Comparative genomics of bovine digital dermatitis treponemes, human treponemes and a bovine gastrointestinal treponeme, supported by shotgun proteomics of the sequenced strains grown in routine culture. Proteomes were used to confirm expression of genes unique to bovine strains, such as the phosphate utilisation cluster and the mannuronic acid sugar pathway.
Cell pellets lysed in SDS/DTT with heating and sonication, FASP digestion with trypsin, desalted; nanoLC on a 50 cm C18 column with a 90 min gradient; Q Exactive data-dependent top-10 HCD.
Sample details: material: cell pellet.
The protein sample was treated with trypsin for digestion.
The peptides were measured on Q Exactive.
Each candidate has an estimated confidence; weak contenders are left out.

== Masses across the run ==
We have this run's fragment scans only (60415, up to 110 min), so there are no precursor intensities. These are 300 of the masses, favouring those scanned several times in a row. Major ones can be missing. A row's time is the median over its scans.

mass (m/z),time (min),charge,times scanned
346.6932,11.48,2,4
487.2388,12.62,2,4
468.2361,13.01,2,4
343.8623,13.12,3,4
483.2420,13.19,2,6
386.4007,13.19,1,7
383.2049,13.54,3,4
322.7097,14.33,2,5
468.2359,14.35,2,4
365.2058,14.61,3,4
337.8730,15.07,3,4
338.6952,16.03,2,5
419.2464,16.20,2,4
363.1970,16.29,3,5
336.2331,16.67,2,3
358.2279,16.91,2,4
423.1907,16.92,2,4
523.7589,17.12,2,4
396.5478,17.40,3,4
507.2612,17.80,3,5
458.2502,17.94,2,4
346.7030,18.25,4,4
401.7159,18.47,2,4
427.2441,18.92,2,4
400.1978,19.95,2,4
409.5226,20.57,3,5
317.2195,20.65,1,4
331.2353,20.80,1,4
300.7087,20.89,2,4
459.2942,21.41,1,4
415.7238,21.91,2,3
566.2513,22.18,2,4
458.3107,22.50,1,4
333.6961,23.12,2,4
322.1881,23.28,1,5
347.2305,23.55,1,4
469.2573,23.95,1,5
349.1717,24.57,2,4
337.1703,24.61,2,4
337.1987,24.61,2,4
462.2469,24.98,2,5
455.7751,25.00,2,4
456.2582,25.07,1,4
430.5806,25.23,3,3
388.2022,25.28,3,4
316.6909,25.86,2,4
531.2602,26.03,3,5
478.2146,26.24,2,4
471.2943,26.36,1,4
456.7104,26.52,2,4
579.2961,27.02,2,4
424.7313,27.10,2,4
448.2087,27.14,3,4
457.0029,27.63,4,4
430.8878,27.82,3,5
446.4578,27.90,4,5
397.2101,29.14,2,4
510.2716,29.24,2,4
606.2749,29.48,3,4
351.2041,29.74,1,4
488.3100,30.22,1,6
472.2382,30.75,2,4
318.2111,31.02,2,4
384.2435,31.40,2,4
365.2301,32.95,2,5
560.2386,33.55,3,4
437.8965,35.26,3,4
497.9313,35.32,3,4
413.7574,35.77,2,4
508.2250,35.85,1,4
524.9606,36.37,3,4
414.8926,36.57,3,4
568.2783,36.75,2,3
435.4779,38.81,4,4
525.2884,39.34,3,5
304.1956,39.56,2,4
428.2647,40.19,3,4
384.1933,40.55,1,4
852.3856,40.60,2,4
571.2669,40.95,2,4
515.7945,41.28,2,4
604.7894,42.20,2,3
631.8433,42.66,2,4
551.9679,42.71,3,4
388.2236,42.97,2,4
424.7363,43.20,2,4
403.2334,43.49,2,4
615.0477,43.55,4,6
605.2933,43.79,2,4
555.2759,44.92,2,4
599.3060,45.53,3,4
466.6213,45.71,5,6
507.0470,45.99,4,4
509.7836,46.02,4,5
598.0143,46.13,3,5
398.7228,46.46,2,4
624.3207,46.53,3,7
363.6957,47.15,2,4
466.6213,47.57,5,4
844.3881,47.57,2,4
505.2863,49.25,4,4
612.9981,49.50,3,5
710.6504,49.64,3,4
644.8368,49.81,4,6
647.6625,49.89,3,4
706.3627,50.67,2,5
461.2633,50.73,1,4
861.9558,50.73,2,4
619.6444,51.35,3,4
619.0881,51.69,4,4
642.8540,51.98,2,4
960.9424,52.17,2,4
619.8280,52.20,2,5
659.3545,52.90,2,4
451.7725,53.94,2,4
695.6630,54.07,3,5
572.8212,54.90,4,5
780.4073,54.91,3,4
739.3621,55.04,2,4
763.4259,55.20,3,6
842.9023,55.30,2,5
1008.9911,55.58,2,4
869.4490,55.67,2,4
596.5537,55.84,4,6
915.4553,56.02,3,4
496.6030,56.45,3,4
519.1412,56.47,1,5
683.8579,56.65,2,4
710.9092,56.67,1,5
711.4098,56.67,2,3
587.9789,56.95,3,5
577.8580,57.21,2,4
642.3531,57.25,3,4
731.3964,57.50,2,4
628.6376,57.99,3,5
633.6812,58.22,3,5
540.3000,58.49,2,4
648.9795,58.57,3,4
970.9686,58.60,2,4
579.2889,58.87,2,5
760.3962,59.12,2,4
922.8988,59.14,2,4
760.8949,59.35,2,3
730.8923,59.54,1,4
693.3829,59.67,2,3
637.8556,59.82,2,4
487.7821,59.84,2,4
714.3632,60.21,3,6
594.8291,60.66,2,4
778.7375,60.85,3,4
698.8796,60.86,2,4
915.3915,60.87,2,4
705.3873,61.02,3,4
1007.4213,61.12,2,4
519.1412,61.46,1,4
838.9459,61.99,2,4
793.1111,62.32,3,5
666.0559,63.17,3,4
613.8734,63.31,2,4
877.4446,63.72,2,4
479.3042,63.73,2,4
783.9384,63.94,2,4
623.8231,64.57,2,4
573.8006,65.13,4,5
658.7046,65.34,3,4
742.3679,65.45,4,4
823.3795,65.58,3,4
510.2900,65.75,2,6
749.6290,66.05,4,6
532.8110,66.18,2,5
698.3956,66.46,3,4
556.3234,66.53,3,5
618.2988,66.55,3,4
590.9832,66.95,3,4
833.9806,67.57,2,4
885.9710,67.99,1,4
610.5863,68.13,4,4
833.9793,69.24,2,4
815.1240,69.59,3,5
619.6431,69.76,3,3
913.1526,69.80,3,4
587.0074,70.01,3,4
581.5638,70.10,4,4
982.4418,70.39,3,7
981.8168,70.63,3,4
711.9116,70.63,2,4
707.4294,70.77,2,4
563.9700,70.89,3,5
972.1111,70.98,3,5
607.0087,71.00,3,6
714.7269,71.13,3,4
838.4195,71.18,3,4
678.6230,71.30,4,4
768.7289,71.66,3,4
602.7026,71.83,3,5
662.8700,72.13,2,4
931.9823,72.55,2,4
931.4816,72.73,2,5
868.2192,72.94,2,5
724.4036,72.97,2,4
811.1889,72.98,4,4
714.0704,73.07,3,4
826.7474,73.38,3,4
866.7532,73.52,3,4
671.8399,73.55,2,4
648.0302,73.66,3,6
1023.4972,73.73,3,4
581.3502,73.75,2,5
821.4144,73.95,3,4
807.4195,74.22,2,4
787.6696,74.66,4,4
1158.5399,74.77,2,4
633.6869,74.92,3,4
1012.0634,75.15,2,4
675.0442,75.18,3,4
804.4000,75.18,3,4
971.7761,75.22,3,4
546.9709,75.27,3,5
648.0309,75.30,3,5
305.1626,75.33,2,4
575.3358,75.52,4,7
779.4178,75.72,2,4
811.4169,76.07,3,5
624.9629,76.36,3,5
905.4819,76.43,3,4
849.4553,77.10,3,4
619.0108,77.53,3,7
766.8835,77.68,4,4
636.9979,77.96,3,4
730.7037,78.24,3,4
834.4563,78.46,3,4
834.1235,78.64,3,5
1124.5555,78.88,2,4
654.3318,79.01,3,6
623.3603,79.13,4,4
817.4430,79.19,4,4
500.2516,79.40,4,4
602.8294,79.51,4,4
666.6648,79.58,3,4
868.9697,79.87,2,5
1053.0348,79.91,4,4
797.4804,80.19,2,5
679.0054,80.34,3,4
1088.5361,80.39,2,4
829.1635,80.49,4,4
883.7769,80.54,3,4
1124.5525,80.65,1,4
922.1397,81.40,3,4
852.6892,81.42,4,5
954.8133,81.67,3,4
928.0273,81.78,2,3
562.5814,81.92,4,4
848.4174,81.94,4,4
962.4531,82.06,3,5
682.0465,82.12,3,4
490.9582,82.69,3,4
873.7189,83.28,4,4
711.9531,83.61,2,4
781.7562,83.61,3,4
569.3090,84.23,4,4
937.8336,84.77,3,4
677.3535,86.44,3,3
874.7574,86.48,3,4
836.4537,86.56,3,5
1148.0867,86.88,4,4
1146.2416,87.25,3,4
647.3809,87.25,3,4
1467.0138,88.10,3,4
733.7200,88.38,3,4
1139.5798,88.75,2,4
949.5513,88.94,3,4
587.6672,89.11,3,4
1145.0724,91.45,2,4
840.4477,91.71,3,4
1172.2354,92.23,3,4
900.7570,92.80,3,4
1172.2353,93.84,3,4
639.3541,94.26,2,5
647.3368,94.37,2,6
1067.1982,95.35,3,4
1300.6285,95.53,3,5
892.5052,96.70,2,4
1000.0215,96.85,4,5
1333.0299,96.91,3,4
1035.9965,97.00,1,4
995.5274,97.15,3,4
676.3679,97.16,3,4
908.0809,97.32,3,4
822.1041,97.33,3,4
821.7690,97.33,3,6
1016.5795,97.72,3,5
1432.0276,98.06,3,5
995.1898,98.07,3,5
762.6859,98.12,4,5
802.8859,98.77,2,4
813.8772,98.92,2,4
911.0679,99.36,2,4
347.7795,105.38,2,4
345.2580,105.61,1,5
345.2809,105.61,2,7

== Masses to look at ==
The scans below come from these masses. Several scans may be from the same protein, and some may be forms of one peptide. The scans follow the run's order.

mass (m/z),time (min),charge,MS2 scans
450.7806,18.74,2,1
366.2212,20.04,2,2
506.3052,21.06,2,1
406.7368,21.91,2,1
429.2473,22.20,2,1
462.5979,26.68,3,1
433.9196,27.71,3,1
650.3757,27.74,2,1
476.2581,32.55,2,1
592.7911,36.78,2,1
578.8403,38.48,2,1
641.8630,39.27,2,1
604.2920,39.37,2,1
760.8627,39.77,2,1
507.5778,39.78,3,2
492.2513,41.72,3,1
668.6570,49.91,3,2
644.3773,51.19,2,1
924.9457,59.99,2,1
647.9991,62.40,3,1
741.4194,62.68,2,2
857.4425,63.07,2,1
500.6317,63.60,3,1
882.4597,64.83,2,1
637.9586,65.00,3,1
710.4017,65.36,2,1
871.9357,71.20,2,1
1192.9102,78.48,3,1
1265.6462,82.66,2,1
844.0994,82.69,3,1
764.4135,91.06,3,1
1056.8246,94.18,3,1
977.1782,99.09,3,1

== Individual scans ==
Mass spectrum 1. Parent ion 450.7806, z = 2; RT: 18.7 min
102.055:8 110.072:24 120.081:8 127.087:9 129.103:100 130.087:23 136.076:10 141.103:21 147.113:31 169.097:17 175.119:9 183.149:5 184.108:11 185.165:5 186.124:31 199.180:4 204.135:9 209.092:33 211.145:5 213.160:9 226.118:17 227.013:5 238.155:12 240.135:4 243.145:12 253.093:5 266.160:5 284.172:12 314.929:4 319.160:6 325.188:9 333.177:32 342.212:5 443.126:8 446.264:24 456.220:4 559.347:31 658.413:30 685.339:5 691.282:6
Matches:
* NKVIIGEK (very strong)
Annotation:
E immonium 102.055
y1-H2O 129.103
y1-NH3 130.087
y1 147.113
b2-NH3 226.118
b2 243.145
b3-NH3 325.188
y3 333.177
b3 342.212
y4 446.264
y5 559.347
y6 658.413

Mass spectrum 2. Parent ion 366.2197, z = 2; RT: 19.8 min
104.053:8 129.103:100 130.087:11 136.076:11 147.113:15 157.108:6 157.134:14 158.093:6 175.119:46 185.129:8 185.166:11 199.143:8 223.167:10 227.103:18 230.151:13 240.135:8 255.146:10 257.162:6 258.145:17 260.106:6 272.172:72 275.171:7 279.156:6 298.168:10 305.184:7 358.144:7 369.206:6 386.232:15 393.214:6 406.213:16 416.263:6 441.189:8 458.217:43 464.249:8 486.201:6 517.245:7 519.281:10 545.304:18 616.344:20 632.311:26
Matches:
* IVVDSAK (strong)
Annotation:
y1-H2O 129.103
y1-NH3 130.087
y1 147.113
a2 185.166
y3 305.184
y5 519.281

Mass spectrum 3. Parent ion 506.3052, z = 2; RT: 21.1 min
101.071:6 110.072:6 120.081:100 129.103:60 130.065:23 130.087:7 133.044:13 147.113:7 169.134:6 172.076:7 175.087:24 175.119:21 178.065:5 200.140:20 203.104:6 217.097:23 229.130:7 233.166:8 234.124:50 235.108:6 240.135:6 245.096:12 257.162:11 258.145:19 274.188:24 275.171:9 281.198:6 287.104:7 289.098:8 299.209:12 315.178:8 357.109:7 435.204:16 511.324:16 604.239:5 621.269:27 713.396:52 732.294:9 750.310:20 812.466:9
Matches:
* AKVPVQDVR (strong)
Annotation:
Q immonium 101.071
y1 175.119
b2 200.140
y2-NH3 257.162
y2 274.188
b3-H2O 281.198
b3 299.209
y6 713.396
y7 812.466

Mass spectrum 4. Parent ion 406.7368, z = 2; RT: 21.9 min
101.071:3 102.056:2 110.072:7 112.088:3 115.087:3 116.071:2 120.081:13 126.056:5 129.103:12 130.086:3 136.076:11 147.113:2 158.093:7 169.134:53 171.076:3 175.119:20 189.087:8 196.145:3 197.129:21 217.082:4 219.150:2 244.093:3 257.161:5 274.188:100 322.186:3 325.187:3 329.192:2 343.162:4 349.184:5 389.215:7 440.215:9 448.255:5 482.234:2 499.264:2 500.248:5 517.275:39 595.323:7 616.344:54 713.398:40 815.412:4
Against scan 3, the neutral mass is about 199.14 Da lighter. Shared peaks include that scan's y1, y2 and y6.
Matches:
* VPVQDVR (very strong)
Annotation:
Q immonium 101.071
R-NH3 immonium 112.088
y1-NH3 158.093
a2 169.134
y1 175.119
b2 197.129
int(QD) 244.093
y2-NH3 257.161
y2 274.188
int(PVQ) 325.187
int(VQD) 343.162
y3 389.215
int(PVQD) 440.215
y4-H2O 499.264
y4-NH3 500.248
y4 517.275
y5 616.344
y6 713.398

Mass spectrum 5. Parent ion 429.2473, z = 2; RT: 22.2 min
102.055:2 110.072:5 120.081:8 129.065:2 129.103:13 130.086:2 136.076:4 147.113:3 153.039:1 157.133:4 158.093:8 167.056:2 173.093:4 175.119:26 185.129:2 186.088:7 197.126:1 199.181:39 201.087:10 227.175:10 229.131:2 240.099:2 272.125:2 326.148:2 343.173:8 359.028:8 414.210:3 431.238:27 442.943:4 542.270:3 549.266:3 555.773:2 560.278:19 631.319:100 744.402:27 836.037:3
Matches:
* ILAEANAR (very strong)
Annotation:
E immonium 102.055
int(LA-CO) 157.133
y1-NH3 158.093
int(AE-CO) 173.093
y1 175.119
int(LA) 185.129
int(AN) 186.088
a2 199.181
int(AE) 201.087
b2 227.175
y2-NH3 229.131
int(AEA) 272.125
y3-NH3 343.173
y4-NH3 414.210
y4 431.238
y5-H2O 542.270
y5 560.278
y6 631.319
y7 744.402

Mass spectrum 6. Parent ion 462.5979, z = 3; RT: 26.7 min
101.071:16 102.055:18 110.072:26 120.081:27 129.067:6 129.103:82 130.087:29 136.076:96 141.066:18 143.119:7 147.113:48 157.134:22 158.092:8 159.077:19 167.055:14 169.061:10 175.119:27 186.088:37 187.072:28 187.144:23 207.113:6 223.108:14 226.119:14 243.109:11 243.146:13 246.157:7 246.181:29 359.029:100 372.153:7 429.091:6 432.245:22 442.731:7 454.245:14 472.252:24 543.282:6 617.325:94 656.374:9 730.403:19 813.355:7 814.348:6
Matches:
* NKQTLAIGQGEVK (very strong)
Annotation:
Q immonium 101.071
E immonium 102.055
y1-H2O 129.103
y1-NH3 130.087
y1 147.113
b2-NH3 226.119
int(GQG) 243.109
b2 243.146
y2 246.181
int(GQGE) 372.153
y4 432.245
b4-H2O 454.245
b4 472.252
y5-NH3 543.282
y6 617.325
b6 656.374
y7 730.403

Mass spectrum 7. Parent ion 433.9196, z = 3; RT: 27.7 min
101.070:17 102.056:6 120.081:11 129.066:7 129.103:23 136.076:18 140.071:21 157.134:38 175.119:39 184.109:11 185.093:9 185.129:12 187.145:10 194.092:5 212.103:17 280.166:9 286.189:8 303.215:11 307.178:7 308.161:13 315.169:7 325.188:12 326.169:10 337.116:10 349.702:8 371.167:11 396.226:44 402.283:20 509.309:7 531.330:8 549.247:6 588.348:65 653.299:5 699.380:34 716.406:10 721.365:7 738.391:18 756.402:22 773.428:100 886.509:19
Matches:
* QTLAIGQGEVKR (very strong)
Annotation:
a1 101.070
E immonium 102.056
int(LA-CO) 157.134
y1 175.119
int(LA) 185.129
b2-H2O 212.103
y2-NH3 286.189
y2 303.215
b3-H2O 325.188
b3-NH3 326.169
y6-H2O++ 349.702
b4-H2O 396.226
y3 402.283
b5-H2O 509.309
y4 531.330
y5 588.348
y6-NH3 699.380
y6 716.406
y7-NH3 756.402
y7 773.428
y8 886.509

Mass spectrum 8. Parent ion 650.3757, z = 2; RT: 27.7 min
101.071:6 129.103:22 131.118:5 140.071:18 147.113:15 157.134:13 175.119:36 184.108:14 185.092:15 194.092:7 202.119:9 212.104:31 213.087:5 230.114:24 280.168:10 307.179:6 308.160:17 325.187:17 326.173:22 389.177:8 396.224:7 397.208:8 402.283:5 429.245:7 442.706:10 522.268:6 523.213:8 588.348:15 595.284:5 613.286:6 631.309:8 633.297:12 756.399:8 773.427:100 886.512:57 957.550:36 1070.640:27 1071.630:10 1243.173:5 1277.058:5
Same neutral mass as scan 7, at another charge and at about the same time. Recurring here: that scan's y1, y3, y5, y7 and y8.
Matches:
* QTLAIGQGEVKR (very strong)
Annotation:
a1 101.071
y1 175.119
a2 202.119
b2-H2O 212.104
b2-NH3 213.087
b2 230.114
b3-H2O 325.187
b3-NH3 326.173
b4-H2O 396.224
b4-NH3 397.208
y3 402.283
y5 588.348
y7-NH3 756.399
y7 773.427
y8 886.512
y9 957.550
y10 1070.640

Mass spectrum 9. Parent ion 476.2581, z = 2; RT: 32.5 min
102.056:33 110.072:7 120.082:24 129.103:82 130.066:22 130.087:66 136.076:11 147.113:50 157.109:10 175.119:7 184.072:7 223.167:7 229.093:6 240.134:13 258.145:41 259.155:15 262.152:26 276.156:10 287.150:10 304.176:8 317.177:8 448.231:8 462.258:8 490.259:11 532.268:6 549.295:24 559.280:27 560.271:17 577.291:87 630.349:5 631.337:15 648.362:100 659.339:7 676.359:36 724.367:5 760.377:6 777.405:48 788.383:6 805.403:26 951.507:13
Matches:
* RFWSVEK (very strong)
Annotation:
E immonium 102.056
F immonium 120.082
y1-H2O 129.103
y1-NH3 130.087
y1 147.113
y2-H2O 258.145
y2 276.156
b2-NH3 287.150
b2 304.176
y4 462.258
b3 490.259
a4 549.295
b4-H2O 559.280
b4 577.291
a5 648.362
b5-NH3 659.339
b5 676.359
a6 777.405
b6-NH3 788.383
b6 805.403
precursor 951.507

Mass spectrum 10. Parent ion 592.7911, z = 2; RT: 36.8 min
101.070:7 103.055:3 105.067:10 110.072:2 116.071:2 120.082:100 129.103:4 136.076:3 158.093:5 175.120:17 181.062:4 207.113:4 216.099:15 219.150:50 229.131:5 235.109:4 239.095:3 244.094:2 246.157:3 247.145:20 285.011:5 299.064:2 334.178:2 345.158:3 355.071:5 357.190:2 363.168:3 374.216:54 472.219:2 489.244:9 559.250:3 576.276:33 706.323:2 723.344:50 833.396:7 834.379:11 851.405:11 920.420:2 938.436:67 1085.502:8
Matches:
* VFSQFSDGAAR (very strong)
Annotation:
Q immonium 101.070
F immonium 120.082
y1-NH3 158.093
y1 175.120
int(FS-CO) 207.113
int(SQ) 216.099
a2 219.150
b2-H2O 229.131
int(FS) 235.109
int(DGA) 244.094
y2 246.157
b2 247.145
b3 334.178
int(FSQ-H2O) 345.158
y4-NH3 357.190
int(FSQ) 363.168
y4 374.216
y5-NH3 472.219
y5 489.244
y6-NH3 559.250
y6 576.276
y7-NH3 706.323
y7 723.344
y8-H2O 833.396
y8-NH3 834.379
y8 851.405
y9-H2O 920.420
y9 938.436
y10 1085.502

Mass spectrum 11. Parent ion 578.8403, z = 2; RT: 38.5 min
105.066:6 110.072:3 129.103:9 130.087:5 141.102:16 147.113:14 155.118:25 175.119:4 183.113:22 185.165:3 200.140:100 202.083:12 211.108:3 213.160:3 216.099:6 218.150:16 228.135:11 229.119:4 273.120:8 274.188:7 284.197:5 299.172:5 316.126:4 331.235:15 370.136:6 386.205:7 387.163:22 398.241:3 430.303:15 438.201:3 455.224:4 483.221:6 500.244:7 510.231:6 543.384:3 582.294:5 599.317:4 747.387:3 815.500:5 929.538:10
Matches:
* NINSNAIVLAK (very strong)
Annotation:
y1-H2O 129.103
y1-NH3 130.087
y1 147.113
int(IV-CO) 185.165
a2 200.140
int(NS) 202.083
b2-NH3 211.108
int(IV) 213.160
y2 218.150
b2 228.135
int(SNA) 273.120
int(AIV) 284.197
int(NAI) 299.172
int(NSN) 316.126
y3 331.235
int(SNAI) 386.205
int(NSNA) 387.163
int(NAIV) 398.241
y4 430.303
y5 543.384
y8 815.500
y9 929.538

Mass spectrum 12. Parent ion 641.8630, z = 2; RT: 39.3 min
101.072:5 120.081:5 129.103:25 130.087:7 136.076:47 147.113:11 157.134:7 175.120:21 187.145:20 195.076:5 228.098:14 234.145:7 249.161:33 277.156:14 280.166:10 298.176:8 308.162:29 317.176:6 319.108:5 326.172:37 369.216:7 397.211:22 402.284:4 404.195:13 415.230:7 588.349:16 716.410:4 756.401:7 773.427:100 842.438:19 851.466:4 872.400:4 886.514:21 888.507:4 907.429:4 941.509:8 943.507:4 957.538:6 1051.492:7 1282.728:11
Compared with scan 8, the neutral mass is about 17.03 Da lighter. Shared peaks include scan 8's y1, y3, y5, y7 and y8.
Matches:
* (-17.03)-QTLAIGQGEVKR (very strong)
Annotation:
Q immonium 101.072
y1 175.120
b2-H2O 195.076
a3 298.176
b3-H2O 308.162
b3 326.172
a4 369.216
b4 397.211
y3 402.284
y5 588.349
y6 716.410
y7-NH3 756.401
y7 773.427
y8 886.514

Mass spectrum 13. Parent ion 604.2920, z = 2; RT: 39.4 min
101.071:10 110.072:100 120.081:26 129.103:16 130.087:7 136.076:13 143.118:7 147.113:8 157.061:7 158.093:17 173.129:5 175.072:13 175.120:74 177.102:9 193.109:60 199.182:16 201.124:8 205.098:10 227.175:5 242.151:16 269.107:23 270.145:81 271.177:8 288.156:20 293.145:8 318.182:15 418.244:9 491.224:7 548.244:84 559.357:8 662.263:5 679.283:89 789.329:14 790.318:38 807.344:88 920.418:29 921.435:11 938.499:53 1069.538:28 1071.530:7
Matches:
* SSLLQMGGSGDR (very strong)
Annotation:
Q immonium 101.071
b2-H2O 157.061
y1-NH3 158.093
int(SL-CO) 173.129
b2 175.072
y1 175.120
int(LL-CO) 199.182
int(SL) 201.124
int(LL) 227.175
int(LQ) 242.151
b3-H2O 270.145
b3 288.156
y5 491.224
y6 548.244
y7-NH3 662.263
y7 679.283
y8-H2O 789.329
y8-NH3 790.318
y8 807.344

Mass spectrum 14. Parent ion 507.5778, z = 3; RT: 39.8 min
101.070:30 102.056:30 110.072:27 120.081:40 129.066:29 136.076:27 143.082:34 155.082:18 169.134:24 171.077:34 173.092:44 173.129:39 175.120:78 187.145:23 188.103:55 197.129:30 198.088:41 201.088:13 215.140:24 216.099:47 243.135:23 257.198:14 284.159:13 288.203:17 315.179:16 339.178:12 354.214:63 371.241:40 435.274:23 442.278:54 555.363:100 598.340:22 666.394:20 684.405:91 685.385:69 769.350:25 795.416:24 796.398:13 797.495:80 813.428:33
Matches:
* TVIDHWGYTESGR (weak)
Annotation:
E immonium 102.056
H immonium 110.072
Y immonium 136.076
a2 173.129
y1 175.120
y4-NH3++ 216.099
y7 769.350
Likely also present: NTLELAPVR (2+), giving y3 371.241, y4 442.278, y5 555.363, y6 684.405

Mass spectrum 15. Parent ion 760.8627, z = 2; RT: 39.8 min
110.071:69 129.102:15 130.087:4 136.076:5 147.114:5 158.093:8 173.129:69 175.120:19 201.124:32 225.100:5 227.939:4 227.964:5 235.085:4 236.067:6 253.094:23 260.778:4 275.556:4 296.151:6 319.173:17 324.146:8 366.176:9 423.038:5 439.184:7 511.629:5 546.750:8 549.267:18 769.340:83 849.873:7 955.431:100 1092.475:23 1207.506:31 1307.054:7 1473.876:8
Matches:
* TVIDHWGYTESGR (very strong)
Annotation:
H immonium 110.071
Y immonium 136.076
y1-NH3 158.093
a2 173.129
y1 175.120
b2 201.124
int(DH-CO) 225.100
int(DH) 253.094
int(HW-CO) 296.151
y3 319.173
int(HW) 324.146
int(IDH) 366.176
y9++ 546.750
y5 549.267
y7 769.340
y8 955.431
y9 1092.475
y10 1207.506

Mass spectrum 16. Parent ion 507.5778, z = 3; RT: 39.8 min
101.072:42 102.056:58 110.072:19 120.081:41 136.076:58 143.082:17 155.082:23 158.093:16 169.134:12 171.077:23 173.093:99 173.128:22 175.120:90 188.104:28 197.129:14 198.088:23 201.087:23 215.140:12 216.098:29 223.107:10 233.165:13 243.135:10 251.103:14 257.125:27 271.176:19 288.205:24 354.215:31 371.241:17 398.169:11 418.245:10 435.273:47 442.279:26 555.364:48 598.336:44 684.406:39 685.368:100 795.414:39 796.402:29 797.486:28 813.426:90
Matches:
* TVIDHWGYTESGR (weak)
Annotation:
E immonium 102.056
H immonium 110.072
Y immonium 136.076
y1-NH3 158.093
a2 173.128
y1 175.120
y4-NH3++ 216.098
Likely also present: AEQSYFLR (2+), giving b2 201.087, y2 288.205, y3 435.273, y4 598.336, y5 685.368, y6 813.426

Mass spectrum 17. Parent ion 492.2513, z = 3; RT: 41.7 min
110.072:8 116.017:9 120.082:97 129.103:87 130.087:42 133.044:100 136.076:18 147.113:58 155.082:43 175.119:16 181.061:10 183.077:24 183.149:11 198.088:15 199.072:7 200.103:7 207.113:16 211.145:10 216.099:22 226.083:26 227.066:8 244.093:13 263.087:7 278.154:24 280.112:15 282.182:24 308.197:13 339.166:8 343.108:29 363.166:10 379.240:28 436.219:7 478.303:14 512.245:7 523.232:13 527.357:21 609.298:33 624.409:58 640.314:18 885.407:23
Matches:
* INSFKFEPYSSR (strong)
Annotation:
F immonium 120.082
Y immonium 136.076
y1 175.119
y4 512.245
y5 609.298
y7 885.407

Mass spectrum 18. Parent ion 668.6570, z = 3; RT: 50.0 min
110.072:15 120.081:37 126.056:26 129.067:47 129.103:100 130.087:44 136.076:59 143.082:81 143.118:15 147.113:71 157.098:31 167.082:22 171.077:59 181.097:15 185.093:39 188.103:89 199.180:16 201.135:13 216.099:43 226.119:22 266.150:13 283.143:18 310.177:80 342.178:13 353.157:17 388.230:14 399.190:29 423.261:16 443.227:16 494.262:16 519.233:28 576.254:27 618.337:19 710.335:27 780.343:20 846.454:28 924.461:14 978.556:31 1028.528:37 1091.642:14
Matches:
* HTNPC(+57.02)GIASAATLSEAFEK (strong)
Annotation:
H immonium 110.072
F immonium 120.081
y1-H2O 129.103
y1-NH3 130.087
y1 147.113
b3 353.157
y4 494.262
y6 710.335
b7 780.343
y8 924.461

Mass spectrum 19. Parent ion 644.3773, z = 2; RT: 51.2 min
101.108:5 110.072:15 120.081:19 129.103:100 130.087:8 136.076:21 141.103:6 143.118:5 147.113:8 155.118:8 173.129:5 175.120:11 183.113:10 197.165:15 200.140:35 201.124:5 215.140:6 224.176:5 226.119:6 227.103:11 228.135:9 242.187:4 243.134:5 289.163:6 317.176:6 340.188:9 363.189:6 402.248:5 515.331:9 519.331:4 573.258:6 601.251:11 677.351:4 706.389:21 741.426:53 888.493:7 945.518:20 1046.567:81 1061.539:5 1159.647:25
Matches:
* KITGFPEILGGR (very strong)
Annotation:
a1 101.108
F immonium 120.081
y1 175.120
int(IT) 215.140
b2-H2O 224.176
int(PE) 227.103
int(LGG) 228.135
b2 242.187
int(EI) 243.134
y3 289.163
int(PEI) 340.188
y4 402.248
y5 515.331
y7 741.426
y8 888.493
y9 945.518
y10 1046.567
y11 1159.647

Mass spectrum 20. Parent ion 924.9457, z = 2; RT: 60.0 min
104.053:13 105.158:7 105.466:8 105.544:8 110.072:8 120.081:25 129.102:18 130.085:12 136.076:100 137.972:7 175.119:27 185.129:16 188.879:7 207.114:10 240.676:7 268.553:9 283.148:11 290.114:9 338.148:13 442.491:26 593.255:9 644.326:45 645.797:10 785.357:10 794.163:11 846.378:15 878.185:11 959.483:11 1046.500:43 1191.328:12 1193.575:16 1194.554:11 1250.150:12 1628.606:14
Matches:
* LAYGSYFSISDFANHR at M+1 (strong)
Annotation:
H immonium 110.072
F immonium 120.081
Y immonium 136.076
y1 175.119
b2 185.129
y5 644.326
y7 846.378
y8 959.483
y9 1046.500
y10 1193.575

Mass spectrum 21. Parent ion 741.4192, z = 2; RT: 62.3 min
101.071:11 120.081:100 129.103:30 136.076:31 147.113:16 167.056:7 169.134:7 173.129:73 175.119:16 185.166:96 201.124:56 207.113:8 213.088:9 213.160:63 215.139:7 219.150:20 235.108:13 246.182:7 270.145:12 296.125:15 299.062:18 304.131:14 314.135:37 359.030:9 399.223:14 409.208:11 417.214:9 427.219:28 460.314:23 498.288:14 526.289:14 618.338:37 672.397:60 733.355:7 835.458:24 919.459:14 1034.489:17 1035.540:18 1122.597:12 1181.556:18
Matches:
* IVFSSIYPDTLVK (very strong)
Annotation:
F immonium 120.081
y1-H2O 129.103
Y immonium 136.076
y1 147.113
int(SI-CO) 173.129
a2 185.166
int(SI) 201.124
int(FS-CO) 207.113
int(PD) 213.088
b2 213.160
int(TL) 215.139
int(FS) 235.108
y2 246.182
int(PDT-H2O) 296.125
int(PDT) 314.135
int(PDTL) 427.219
y4 460.314
int(PDTLV) 526.289
y6 672.397
y7 835.458
y10 1122.597

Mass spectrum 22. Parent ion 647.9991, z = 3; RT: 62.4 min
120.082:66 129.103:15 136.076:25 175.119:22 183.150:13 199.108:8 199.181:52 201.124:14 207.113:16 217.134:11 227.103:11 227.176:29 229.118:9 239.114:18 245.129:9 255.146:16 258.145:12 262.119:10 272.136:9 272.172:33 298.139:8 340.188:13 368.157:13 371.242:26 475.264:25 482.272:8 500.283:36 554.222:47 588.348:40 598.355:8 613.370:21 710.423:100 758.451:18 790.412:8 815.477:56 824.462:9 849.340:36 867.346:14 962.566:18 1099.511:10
Matches:
* THEADPESIFGGIISVNR (very strong)
Annotation:
F immonium 120.082
y1 175.119
b2 239.114
int(FGG) 262.119
y2-NH3 272.136
b3 368.157
y4 475.264
b5 554.222
y5 588.348
y7 758.451
y8 815.477
b8-H2O 849.340
b8 867.346

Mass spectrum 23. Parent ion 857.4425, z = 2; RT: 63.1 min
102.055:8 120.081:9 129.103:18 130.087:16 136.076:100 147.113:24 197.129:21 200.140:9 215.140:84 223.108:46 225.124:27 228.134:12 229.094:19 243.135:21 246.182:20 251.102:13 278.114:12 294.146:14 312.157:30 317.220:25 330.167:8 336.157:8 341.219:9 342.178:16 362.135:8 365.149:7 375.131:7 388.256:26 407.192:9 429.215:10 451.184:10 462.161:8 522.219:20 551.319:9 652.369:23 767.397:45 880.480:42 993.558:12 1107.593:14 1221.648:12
Matches:
* ELSYNNLIDTYAAVK (very strong)
Annotation:
a1 102.055
y1-H2O 129.103
y1-NH3 130.087
Y immonium 136.076
y1 147.113
int(NL-CO) 200.140
a2 215.140
int(SY-CO) 223.108
b2-H2O 225.124
int(NL) 228.134
int(NN) 229.094
b2 243.135
y2 246.182
int(SY) 251.102
int(YN) 278.114
b3-H2O 312.157
y3 317.220
b3 330.167
int(TYA) 336.157
int(NLI) 341.219
int(NNL) 342.178
int(SYN) 365.149
y4 388.256
int(TYAA) 407.192
int(DTYA) 451.184
y5 551.319
y6 652.369
y7 767.397
y8 880.480
y9 993.558
y11 1221.648

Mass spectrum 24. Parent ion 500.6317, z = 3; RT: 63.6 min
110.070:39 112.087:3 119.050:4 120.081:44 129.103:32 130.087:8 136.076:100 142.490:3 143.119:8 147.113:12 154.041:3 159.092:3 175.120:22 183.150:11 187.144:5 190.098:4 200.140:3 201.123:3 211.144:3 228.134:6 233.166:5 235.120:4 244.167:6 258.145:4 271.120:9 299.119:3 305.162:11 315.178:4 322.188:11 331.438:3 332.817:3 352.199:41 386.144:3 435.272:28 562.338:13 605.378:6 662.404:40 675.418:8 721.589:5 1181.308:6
Matches:
* TLHPILYGGILFR (very strong)
Annotation:
H immonium 110.070
R-NH3 immonium 112.087
F immonium 120.081
Y immonium 136.076
y1 175.120
int(PI-CO) 183.150
a2 187.144
int(PI) 211.144
int(GGI) 228.134
int(HP) 235.120
y2-NH3 305.162
y2 322.188
b3 352.199
y3 435.272
b5 562.338
y5 605.378
y6 662.404
b6 675.418

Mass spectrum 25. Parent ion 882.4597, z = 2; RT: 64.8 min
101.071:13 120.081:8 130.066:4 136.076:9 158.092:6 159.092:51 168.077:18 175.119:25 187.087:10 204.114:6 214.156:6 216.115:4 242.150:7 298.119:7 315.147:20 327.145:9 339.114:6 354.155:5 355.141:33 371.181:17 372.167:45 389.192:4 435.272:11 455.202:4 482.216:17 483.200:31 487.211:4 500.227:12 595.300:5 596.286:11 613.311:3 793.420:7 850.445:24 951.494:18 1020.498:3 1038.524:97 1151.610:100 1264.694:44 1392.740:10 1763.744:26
Matches:
* QGWQIISTGGTAEFLR (very strong)
Annotation:
a1 101.071
F immonium 120.081
a2 158.092
W immonium 159.092
b2-H2O 168.077
y1 175.119
int(QI-CO) 214.156
int(QI) 242.150
int(WQ) 315.147
b3-H2O 354.155
b3-NH3 355.141
b3 372.167
y3 435.272
b4-H2O 482.216
b4-NH3 483.200
b4 500.227
b5-H2O 595.300
b5-NH3 596.286
b5 613.311
y7 793.420
y8 850.445
y9 951.494
y10 1038.524
y11 1151.610
y12 1264.694
y13 1392.740

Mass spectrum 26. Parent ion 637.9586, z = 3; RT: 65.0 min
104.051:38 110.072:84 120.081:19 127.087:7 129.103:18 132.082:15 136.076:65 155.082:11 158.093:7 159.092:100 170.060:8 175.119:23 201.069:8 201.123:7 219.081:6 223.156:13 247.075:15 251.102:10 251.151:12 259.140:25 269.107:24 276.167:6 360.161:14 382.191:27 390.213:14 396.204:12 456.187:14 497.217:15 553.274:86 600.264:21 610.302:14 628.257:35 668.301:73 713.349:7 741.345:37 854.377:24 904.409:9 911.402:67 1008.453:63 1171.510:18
Matches:
* MDIMHLYPGWDYNTR (very strong)
Annotation:
M immonium 104.051
H immonium 110.072
int(PG-CO) 127.087
Y immonium 136.076
int(PG) 155.082
y1-NH3 158.093
W immonium 159.092
y1 175.119
a2 219.081
int(HL-CO) 223.156
b2 247.075
int(HL) 251.151
y2-NH3 259.140
int(MH) 269.107
y2 276.167
b3 360.161
int(IMH) 382.191
y3 390.213
int(PGWD) 456.187
int(DIMH) 497.217
y4 553.274
a5 600.264
b5 628.257
y5 668.301
a6 713.349
b6 741.345
y6 854.377
b7 904.409
y7 911.402
y8 1008.453
y9 1171.510

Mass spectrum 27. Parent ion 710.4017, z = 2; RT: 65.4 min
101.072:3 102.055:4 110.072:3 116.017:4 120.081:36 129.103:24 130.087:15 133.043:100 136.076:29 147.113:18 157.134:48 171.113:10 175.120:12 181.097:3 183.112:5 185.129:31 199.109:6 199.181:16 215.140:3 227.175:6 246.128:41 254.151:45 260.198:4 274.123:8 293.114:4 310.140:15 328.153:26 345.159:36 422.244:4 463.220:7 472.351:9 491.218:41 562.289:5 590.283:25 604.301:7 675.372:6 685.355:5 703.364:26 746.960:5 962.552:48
Matches:
* ALC(+57.02)LPTEYVLLK (very strong)
Annotation:
E immonium 102.055
y1-H2O 129.103
y1-NH3 130.087
C(cam) immonium 133.043
Y immonium 136.076
y1 147.113
a2 157.134
b2 185.129
y2 260.198
int(PTE-H2O) 310.140
int(PTE) 328.153
b3 345.159
y4 472.351
int(PTEY) 491.218
int(PTEYV) 590.283
int(PTEYVL) 703.364
y8 962.552

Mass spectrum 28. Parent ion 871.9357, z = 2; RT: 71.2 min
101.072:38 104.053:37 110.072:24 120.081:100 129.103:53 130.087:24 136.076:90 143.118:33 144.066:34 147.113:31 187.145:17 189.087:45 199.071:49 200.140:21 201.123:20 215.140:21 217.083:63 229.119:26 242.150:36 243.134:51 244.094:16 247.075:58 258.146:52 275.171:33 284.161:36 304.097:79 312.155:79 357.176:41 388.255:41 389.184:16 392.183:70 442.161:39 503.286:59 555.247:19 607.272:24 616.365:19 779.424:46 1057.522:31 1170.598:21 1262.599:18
Matches:
* DTLENIDYYLDLQK (strong)
Annotation:
Q immonium 101.072
y1-H2O 129.103
y1-NH3 130.087
Y immonium 136.076
y1 147.113
int(TL-CO) 187.145
a2 189.087
b2-H2O 199.071
int(ID-CO) 201.123
int(TL) 215.140
b2 217.083
int(ID) 229.119
int(LQ) 242.150
int(LE) 243.134
int(EN) 244.094
y2-NH3 258.146
y2 275.171
b3-H2O 312.155
int(LEN) 357.176
y3 388.255
int(IDY) 392.183
int(DYY) 442.161
y4 503.286
b5-H2O 555.247
y5 616.365
y6 779.424
y8 1057.522
y9 1170.598

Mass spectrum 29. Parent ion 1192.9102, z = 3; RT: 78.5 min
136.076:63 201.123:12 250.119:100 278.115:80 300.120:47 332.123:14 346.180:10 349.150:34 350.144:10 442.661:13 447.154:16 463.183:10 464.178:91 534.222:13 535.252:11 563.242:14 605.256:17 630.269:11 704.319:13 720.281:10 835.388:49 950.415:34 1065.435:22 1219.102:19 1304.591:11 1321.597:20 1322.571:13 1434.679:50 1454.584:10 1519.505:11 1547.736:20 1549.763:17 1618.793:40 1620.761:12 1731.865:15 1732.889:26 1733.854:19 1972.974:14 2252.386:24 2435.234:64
Matches:
* NYADVYTVTDPSDYAAVLAILQKDDQAQMAMR (strong)
Annotation:
Y immonium 136.076
int(TV) 201.123
a2 250.119
b2 278.115
int(DPS) 300.120
b3-NH3 332.123
b3 349.150
b4-NH3 447.154
int(PSDY) 463.183
b4 464.178
int(PSDYA) 534.222
a5 535.252
b5 563.242
int(PSDYAA) 605.256
y7 835.388
y8 950.415
y9 1065.435
y11-NH3 1304.591
y11 1321.597
y12 1434.679
y14 1618.793
y15 1731.865
y22 2435.234

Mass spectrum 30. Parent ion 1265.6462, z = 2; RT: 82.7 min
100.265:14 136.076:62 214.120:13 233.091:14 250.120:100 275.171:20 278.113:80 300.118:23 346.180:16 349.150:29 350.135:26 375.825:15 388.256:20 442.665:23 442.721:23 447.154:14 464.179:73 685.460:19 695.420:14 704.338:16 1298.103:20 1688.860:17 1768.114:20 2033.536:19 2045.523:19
Relative to scan 29, the neutral mass is about 1046.43 Da lighter. The peaks in common include scan 29's b2, b3 and b4. Shifted by that mass: that scan's y11 to 275.171 (y2 here), y12 to 388.256 (y3 here).
Matches:
* NYADVYTVTDPSDYAAVLAILQK (strong)
Annotation:
Y immonium 136.076
a2 250.120
y2 275.171
b2 278.113
int(DPS) 300.118
b3 349.150
int(YAD) 350.135
y3 388.256
b4-NH3 447.154
b4 464.179
y6 685.460

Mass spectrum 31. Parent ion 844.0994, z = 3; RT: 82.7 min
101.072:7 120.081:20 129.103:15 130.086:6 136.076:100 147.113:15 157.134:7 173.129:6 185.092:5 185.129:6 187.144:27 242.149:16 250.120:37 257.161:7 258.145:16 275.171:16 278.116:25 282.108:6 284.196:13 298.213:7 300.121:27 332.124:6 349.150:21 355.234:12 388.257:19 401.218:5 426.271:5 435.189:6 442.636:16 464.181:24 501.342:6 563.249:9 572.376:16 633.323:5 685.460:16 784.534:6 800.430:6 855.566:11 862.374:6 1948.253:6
Same neutral mass as scan 30, in a different charge state and at about the same time. Shared peaks include scan 30's b2, b3, b4, y2, y3 and y6.
Matches:
* NYADVYTVTDPSDYAAVLAILQK (very strong)
Annotation:
Q immonium 101.072
y1-H2O 129.103
y1-NH3 130.086
Y immonium 136.076
y1 147.113
int(LA-CO) 157.134
int(PS) 185.092
int(LA) 185.129
int(LQ) 242.149
a2 250.120
y2-H2O 257.161
y2-NH3 258.145
y2 275.171
b2 278.116
int(DPS-H2O) 282.108
int(AVL) 284.196
int(LAI) 298.213
int(DPS) 300.121
b3-NH3 332.124
b3 349.150
int(ILQ) 355.234
y3 388.257
int(AILQ) 426.271
b4 464.181
y4 501.342
b5 563.249
y5 572.376
y6 685.460
y7 784.534
y8 855.566

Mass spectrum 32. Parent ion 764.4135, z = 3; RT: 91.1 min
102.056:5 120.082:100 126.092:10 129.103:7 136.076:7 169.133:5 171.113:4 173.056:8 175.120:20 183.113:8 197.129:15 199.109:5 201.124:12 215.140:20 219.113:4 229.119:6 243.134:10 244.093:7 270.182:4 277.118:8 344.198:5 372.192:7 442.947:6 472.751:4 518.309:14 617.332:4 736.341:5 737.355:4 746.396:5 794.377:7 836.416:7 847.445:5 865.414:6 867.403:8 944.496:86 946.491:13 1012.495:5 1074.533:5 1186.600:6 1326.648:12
Matches:
* ELFAFEVIGVLEPTNNPFVR (strong)
Annotation:
a1 102.056
F immonium 120.082
int(IG) 171.113
y1 175.120
int(PT) 199.109
int(EV-CO) 201.124
a2 215.140
int(FA) 219.113
int(EV) 229.119
b2 243.134
int(VIG) 270.182
int(FE) 277.118
int(PFV) 344.198
b3-H2O 372.192
y8++ 472.751
y4 518.309
b6 737.355
y6 746.396
b7 836.416
y7 847.445
y8 944.496

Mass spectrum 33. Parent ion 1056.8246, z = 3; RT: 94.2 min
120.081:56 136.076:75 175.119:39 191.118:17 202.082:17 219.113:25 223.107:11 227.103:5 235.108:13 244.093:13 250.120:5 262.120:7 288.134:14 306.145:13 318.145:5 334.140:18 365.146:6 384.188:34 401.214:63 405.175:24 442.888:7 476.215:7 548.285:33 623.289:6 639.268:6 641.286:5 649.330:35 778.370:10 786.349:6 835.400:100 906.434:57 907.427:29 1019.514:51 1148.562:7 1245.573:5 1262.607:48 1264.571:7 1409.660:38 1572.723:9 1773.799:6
Matches:
* AFSYTAYYDSIISNYFNELAGETFPER (very strong)
Annotation:
F immonium 120.081
Y immonium 136.076
y1 175.119
a2 191.118
int(SN) 202.082
b2 219.113
int(PE) 227.103
int(FS) 235.108
int(NE) 244.093
int(FN) 262.120
b3-H2O 288.134
b3 306.145
int(SNY) 365.146
y3-NH3 384.188
y3 401.214
y4 548.285
b6-H2O 623.289
b6 641.286
y5 649.330
y6 778.370
b7-H2O 786.349
y7 835.400
y8 906.434
y9 1019.514
y10 1148.562
y11-NH3 1245.573
y11 1262.607
y21++ 1264.571
y12 1409.660
y13 1572.723
y15 1773.799

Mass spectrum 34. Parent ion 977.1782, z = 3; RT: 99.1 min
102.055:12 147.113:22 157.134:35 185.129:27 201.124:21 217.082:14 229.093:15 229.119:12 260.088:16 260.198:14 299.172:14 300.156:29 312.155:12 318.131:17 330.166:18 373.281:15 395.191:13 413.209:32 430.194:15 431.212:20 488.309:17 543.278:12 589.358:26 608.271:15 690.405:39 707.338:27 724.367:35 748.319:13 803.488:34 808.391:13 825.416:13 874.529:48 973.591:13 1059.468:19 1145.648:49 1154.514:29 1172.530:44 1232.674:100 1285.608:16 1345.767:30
Matches:
* AINNPDVTMSEIADLISGDVALTTDLLK (very strong)
Annotation:
E immonium 102.055
y1 147.113
a2 157.134
b2 185.129
int(VT) 201.124
int(SE) 217.082
int(NN) 229.093
int(DL) 229.119
int(SGD) 260.088
y2 260.198
b3 299.172
int(IAD) 300.156
int(PDV) 312.155
int(TTD) 318.131
int(SEI) 330.166
y3 373.281
int(LTTD) 431.212
y4 488.309
y5 589.358
b6-NH3 608.271
y6 690.405
b7-NH3 707.338
b7 724.367
y7 803.488
b8-NH3 808.391
b8 825.416
y8 874.529
y9 973.591
y11 1145.648
b11-H2O 1154.514
b11 1172.530
y12 1232.674
b12 1285.608
y13 1345.767

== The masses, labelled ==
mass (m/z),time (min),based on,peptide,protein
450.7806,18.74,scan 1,NKVIIGEK,"Efflux ABC transporter, permease protein (A0A0B7GW77)"
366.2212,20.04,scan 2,IVVDSAK,HDOD domain-containing protein (A0AAE6IS41)
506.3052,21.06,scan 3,AKVPVQDVR,purH
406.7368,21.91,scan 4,VPVQDVR,purH
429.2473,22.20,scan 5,ILAEANAR,ABC transporter substrate-binding protein (A0AAE6IS44)
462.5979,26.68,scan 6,NKQTLAIGQGEVK,purH
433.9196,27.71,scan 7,QTLAIGQGEVKR,purH
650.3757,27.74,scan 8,QTLAIGQGEVKR,purH
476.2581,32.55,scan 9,RFWSVEK,purH
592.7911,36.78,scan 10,VFSQFSDGAAR,"Efflux ABC transporter, permease protein (A0A0B7GW77)"
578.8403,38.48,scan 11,NINSNAIVLAK,purH
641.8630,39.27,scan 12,(-17.03)-QTLAIGQGEVKR,purH
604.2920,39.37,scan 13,SSLLQMGGSGDR,"Efflux ABC transporter, permease protein (A0A0B7GW77)"
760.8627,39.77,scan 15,TVIDHWGYTESGR,"Efflux ABC transporter, permease protein (A0A0B7GW77)"
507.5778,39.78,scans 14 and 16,TVIDHWGYTESGR (uncertain),"Efflux ABC transporter, permease protein (A0A0B7GW77), if the peptide is right"
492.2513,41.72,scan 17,INSFKFEPYSSR,purH
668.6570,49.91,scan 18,HTNPC(+57.02)GIASAATLSEAFEK,purH
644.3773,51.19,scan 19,KITGFPEILGGR,purH
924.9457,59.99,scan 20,LAYGSYFSISDFANHR at M+1,"Efflux ABC transporter, permease protein (A0A0B7GW77)"
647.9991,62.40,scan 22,THEADPESIFGGIISVNR,purH
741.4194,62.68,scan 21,IVFSSIYPDTLVK,HDOD domain-containing protein (A0AAE6IS41)
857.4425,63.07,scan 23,ELSYNNLIDTYAAVK,purH
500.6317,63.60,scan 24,TLHPILYGGILFR,purH
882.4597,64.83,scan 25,QGWQIISTGGTAEFLR,purH
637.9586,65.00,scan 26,MDIMHLYPGWDYNTR,"Efflux ABC transporter, permease protein (A0A0B7GW77)"
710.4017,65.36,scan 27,ALC(+57.02)LPTEYVLLK,ABC transporter substrate-binding protein (A0AAE6IS44)
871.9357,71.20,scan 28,DTLENIDYYLDLQK,HDOD domain-containing protein (A0AAE6IS41)
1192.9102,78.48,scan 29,NYADVYTVTDPSDYAAVLAILQKDDQAQMAMR,purH
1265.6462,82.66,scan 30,NYADVYTVTDPSDYAAVLAILQK,purH
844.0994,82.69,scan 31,NYADVYTVTDPSDYAAVLAILQK,purH
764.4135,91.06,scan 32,ELFAFEVIGVLEPTNNPFVR,"Efflux ABC transporter, permease protein (A0A0B7GW77)"
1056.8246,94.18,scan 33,AFSYTAYYDSIISNYFNELAGETFPER,purH
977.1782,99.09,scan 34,AINNPDVTMSEIADLISGDVALTTDLLK,HDOD domain-containing protein (A0AAE6IS41)

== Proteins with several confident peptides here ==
- Scans 1, 10, 13, 15, 20, 26 and 32: 7 peptides of Efflux ABC transporter, permease protein (FUT82_12180, A0A0B7GW77, Treponema phagedenis). These scans cover residues 56-70, 104-114, 131-154, 172-184, 191-210 and 221-232 of its 415 residues. Scans 14 and 16 may belong here too.
- Scans 2, 21, 28 and 34: 4 peptides of HDOD domain-containing protein (FUT82_03620, A0AAE6IS41, Treponema phagedenis). These scans cover residues 7-13, 103-116, 251-278 and 368-380 of its 497 residues.
- Scans 3, 4, 6, 7, 8, 9, 11, 12, 17, 18, 19, 22, 23, 24, 25, 29, 30, 31 and 33: 16 peptides of Bifunctional purine biosynthesis protein PurH (purH, A0A0B7GX43, Treponema phagedenis). These scans cover residues 24-39, 41-61, 64-76, 136-167, 174-200, 244-258, 273-309, 354-365 and 410-440 of its 509 residues.
- Scans 5 and 27: 2 peptides of ABC transporter substrate-binding protein (FUT82_04105, A0AAE6IS44, Treponema phagedenis). These scans cover residues 52-63 and 298-305 of its 321 residues.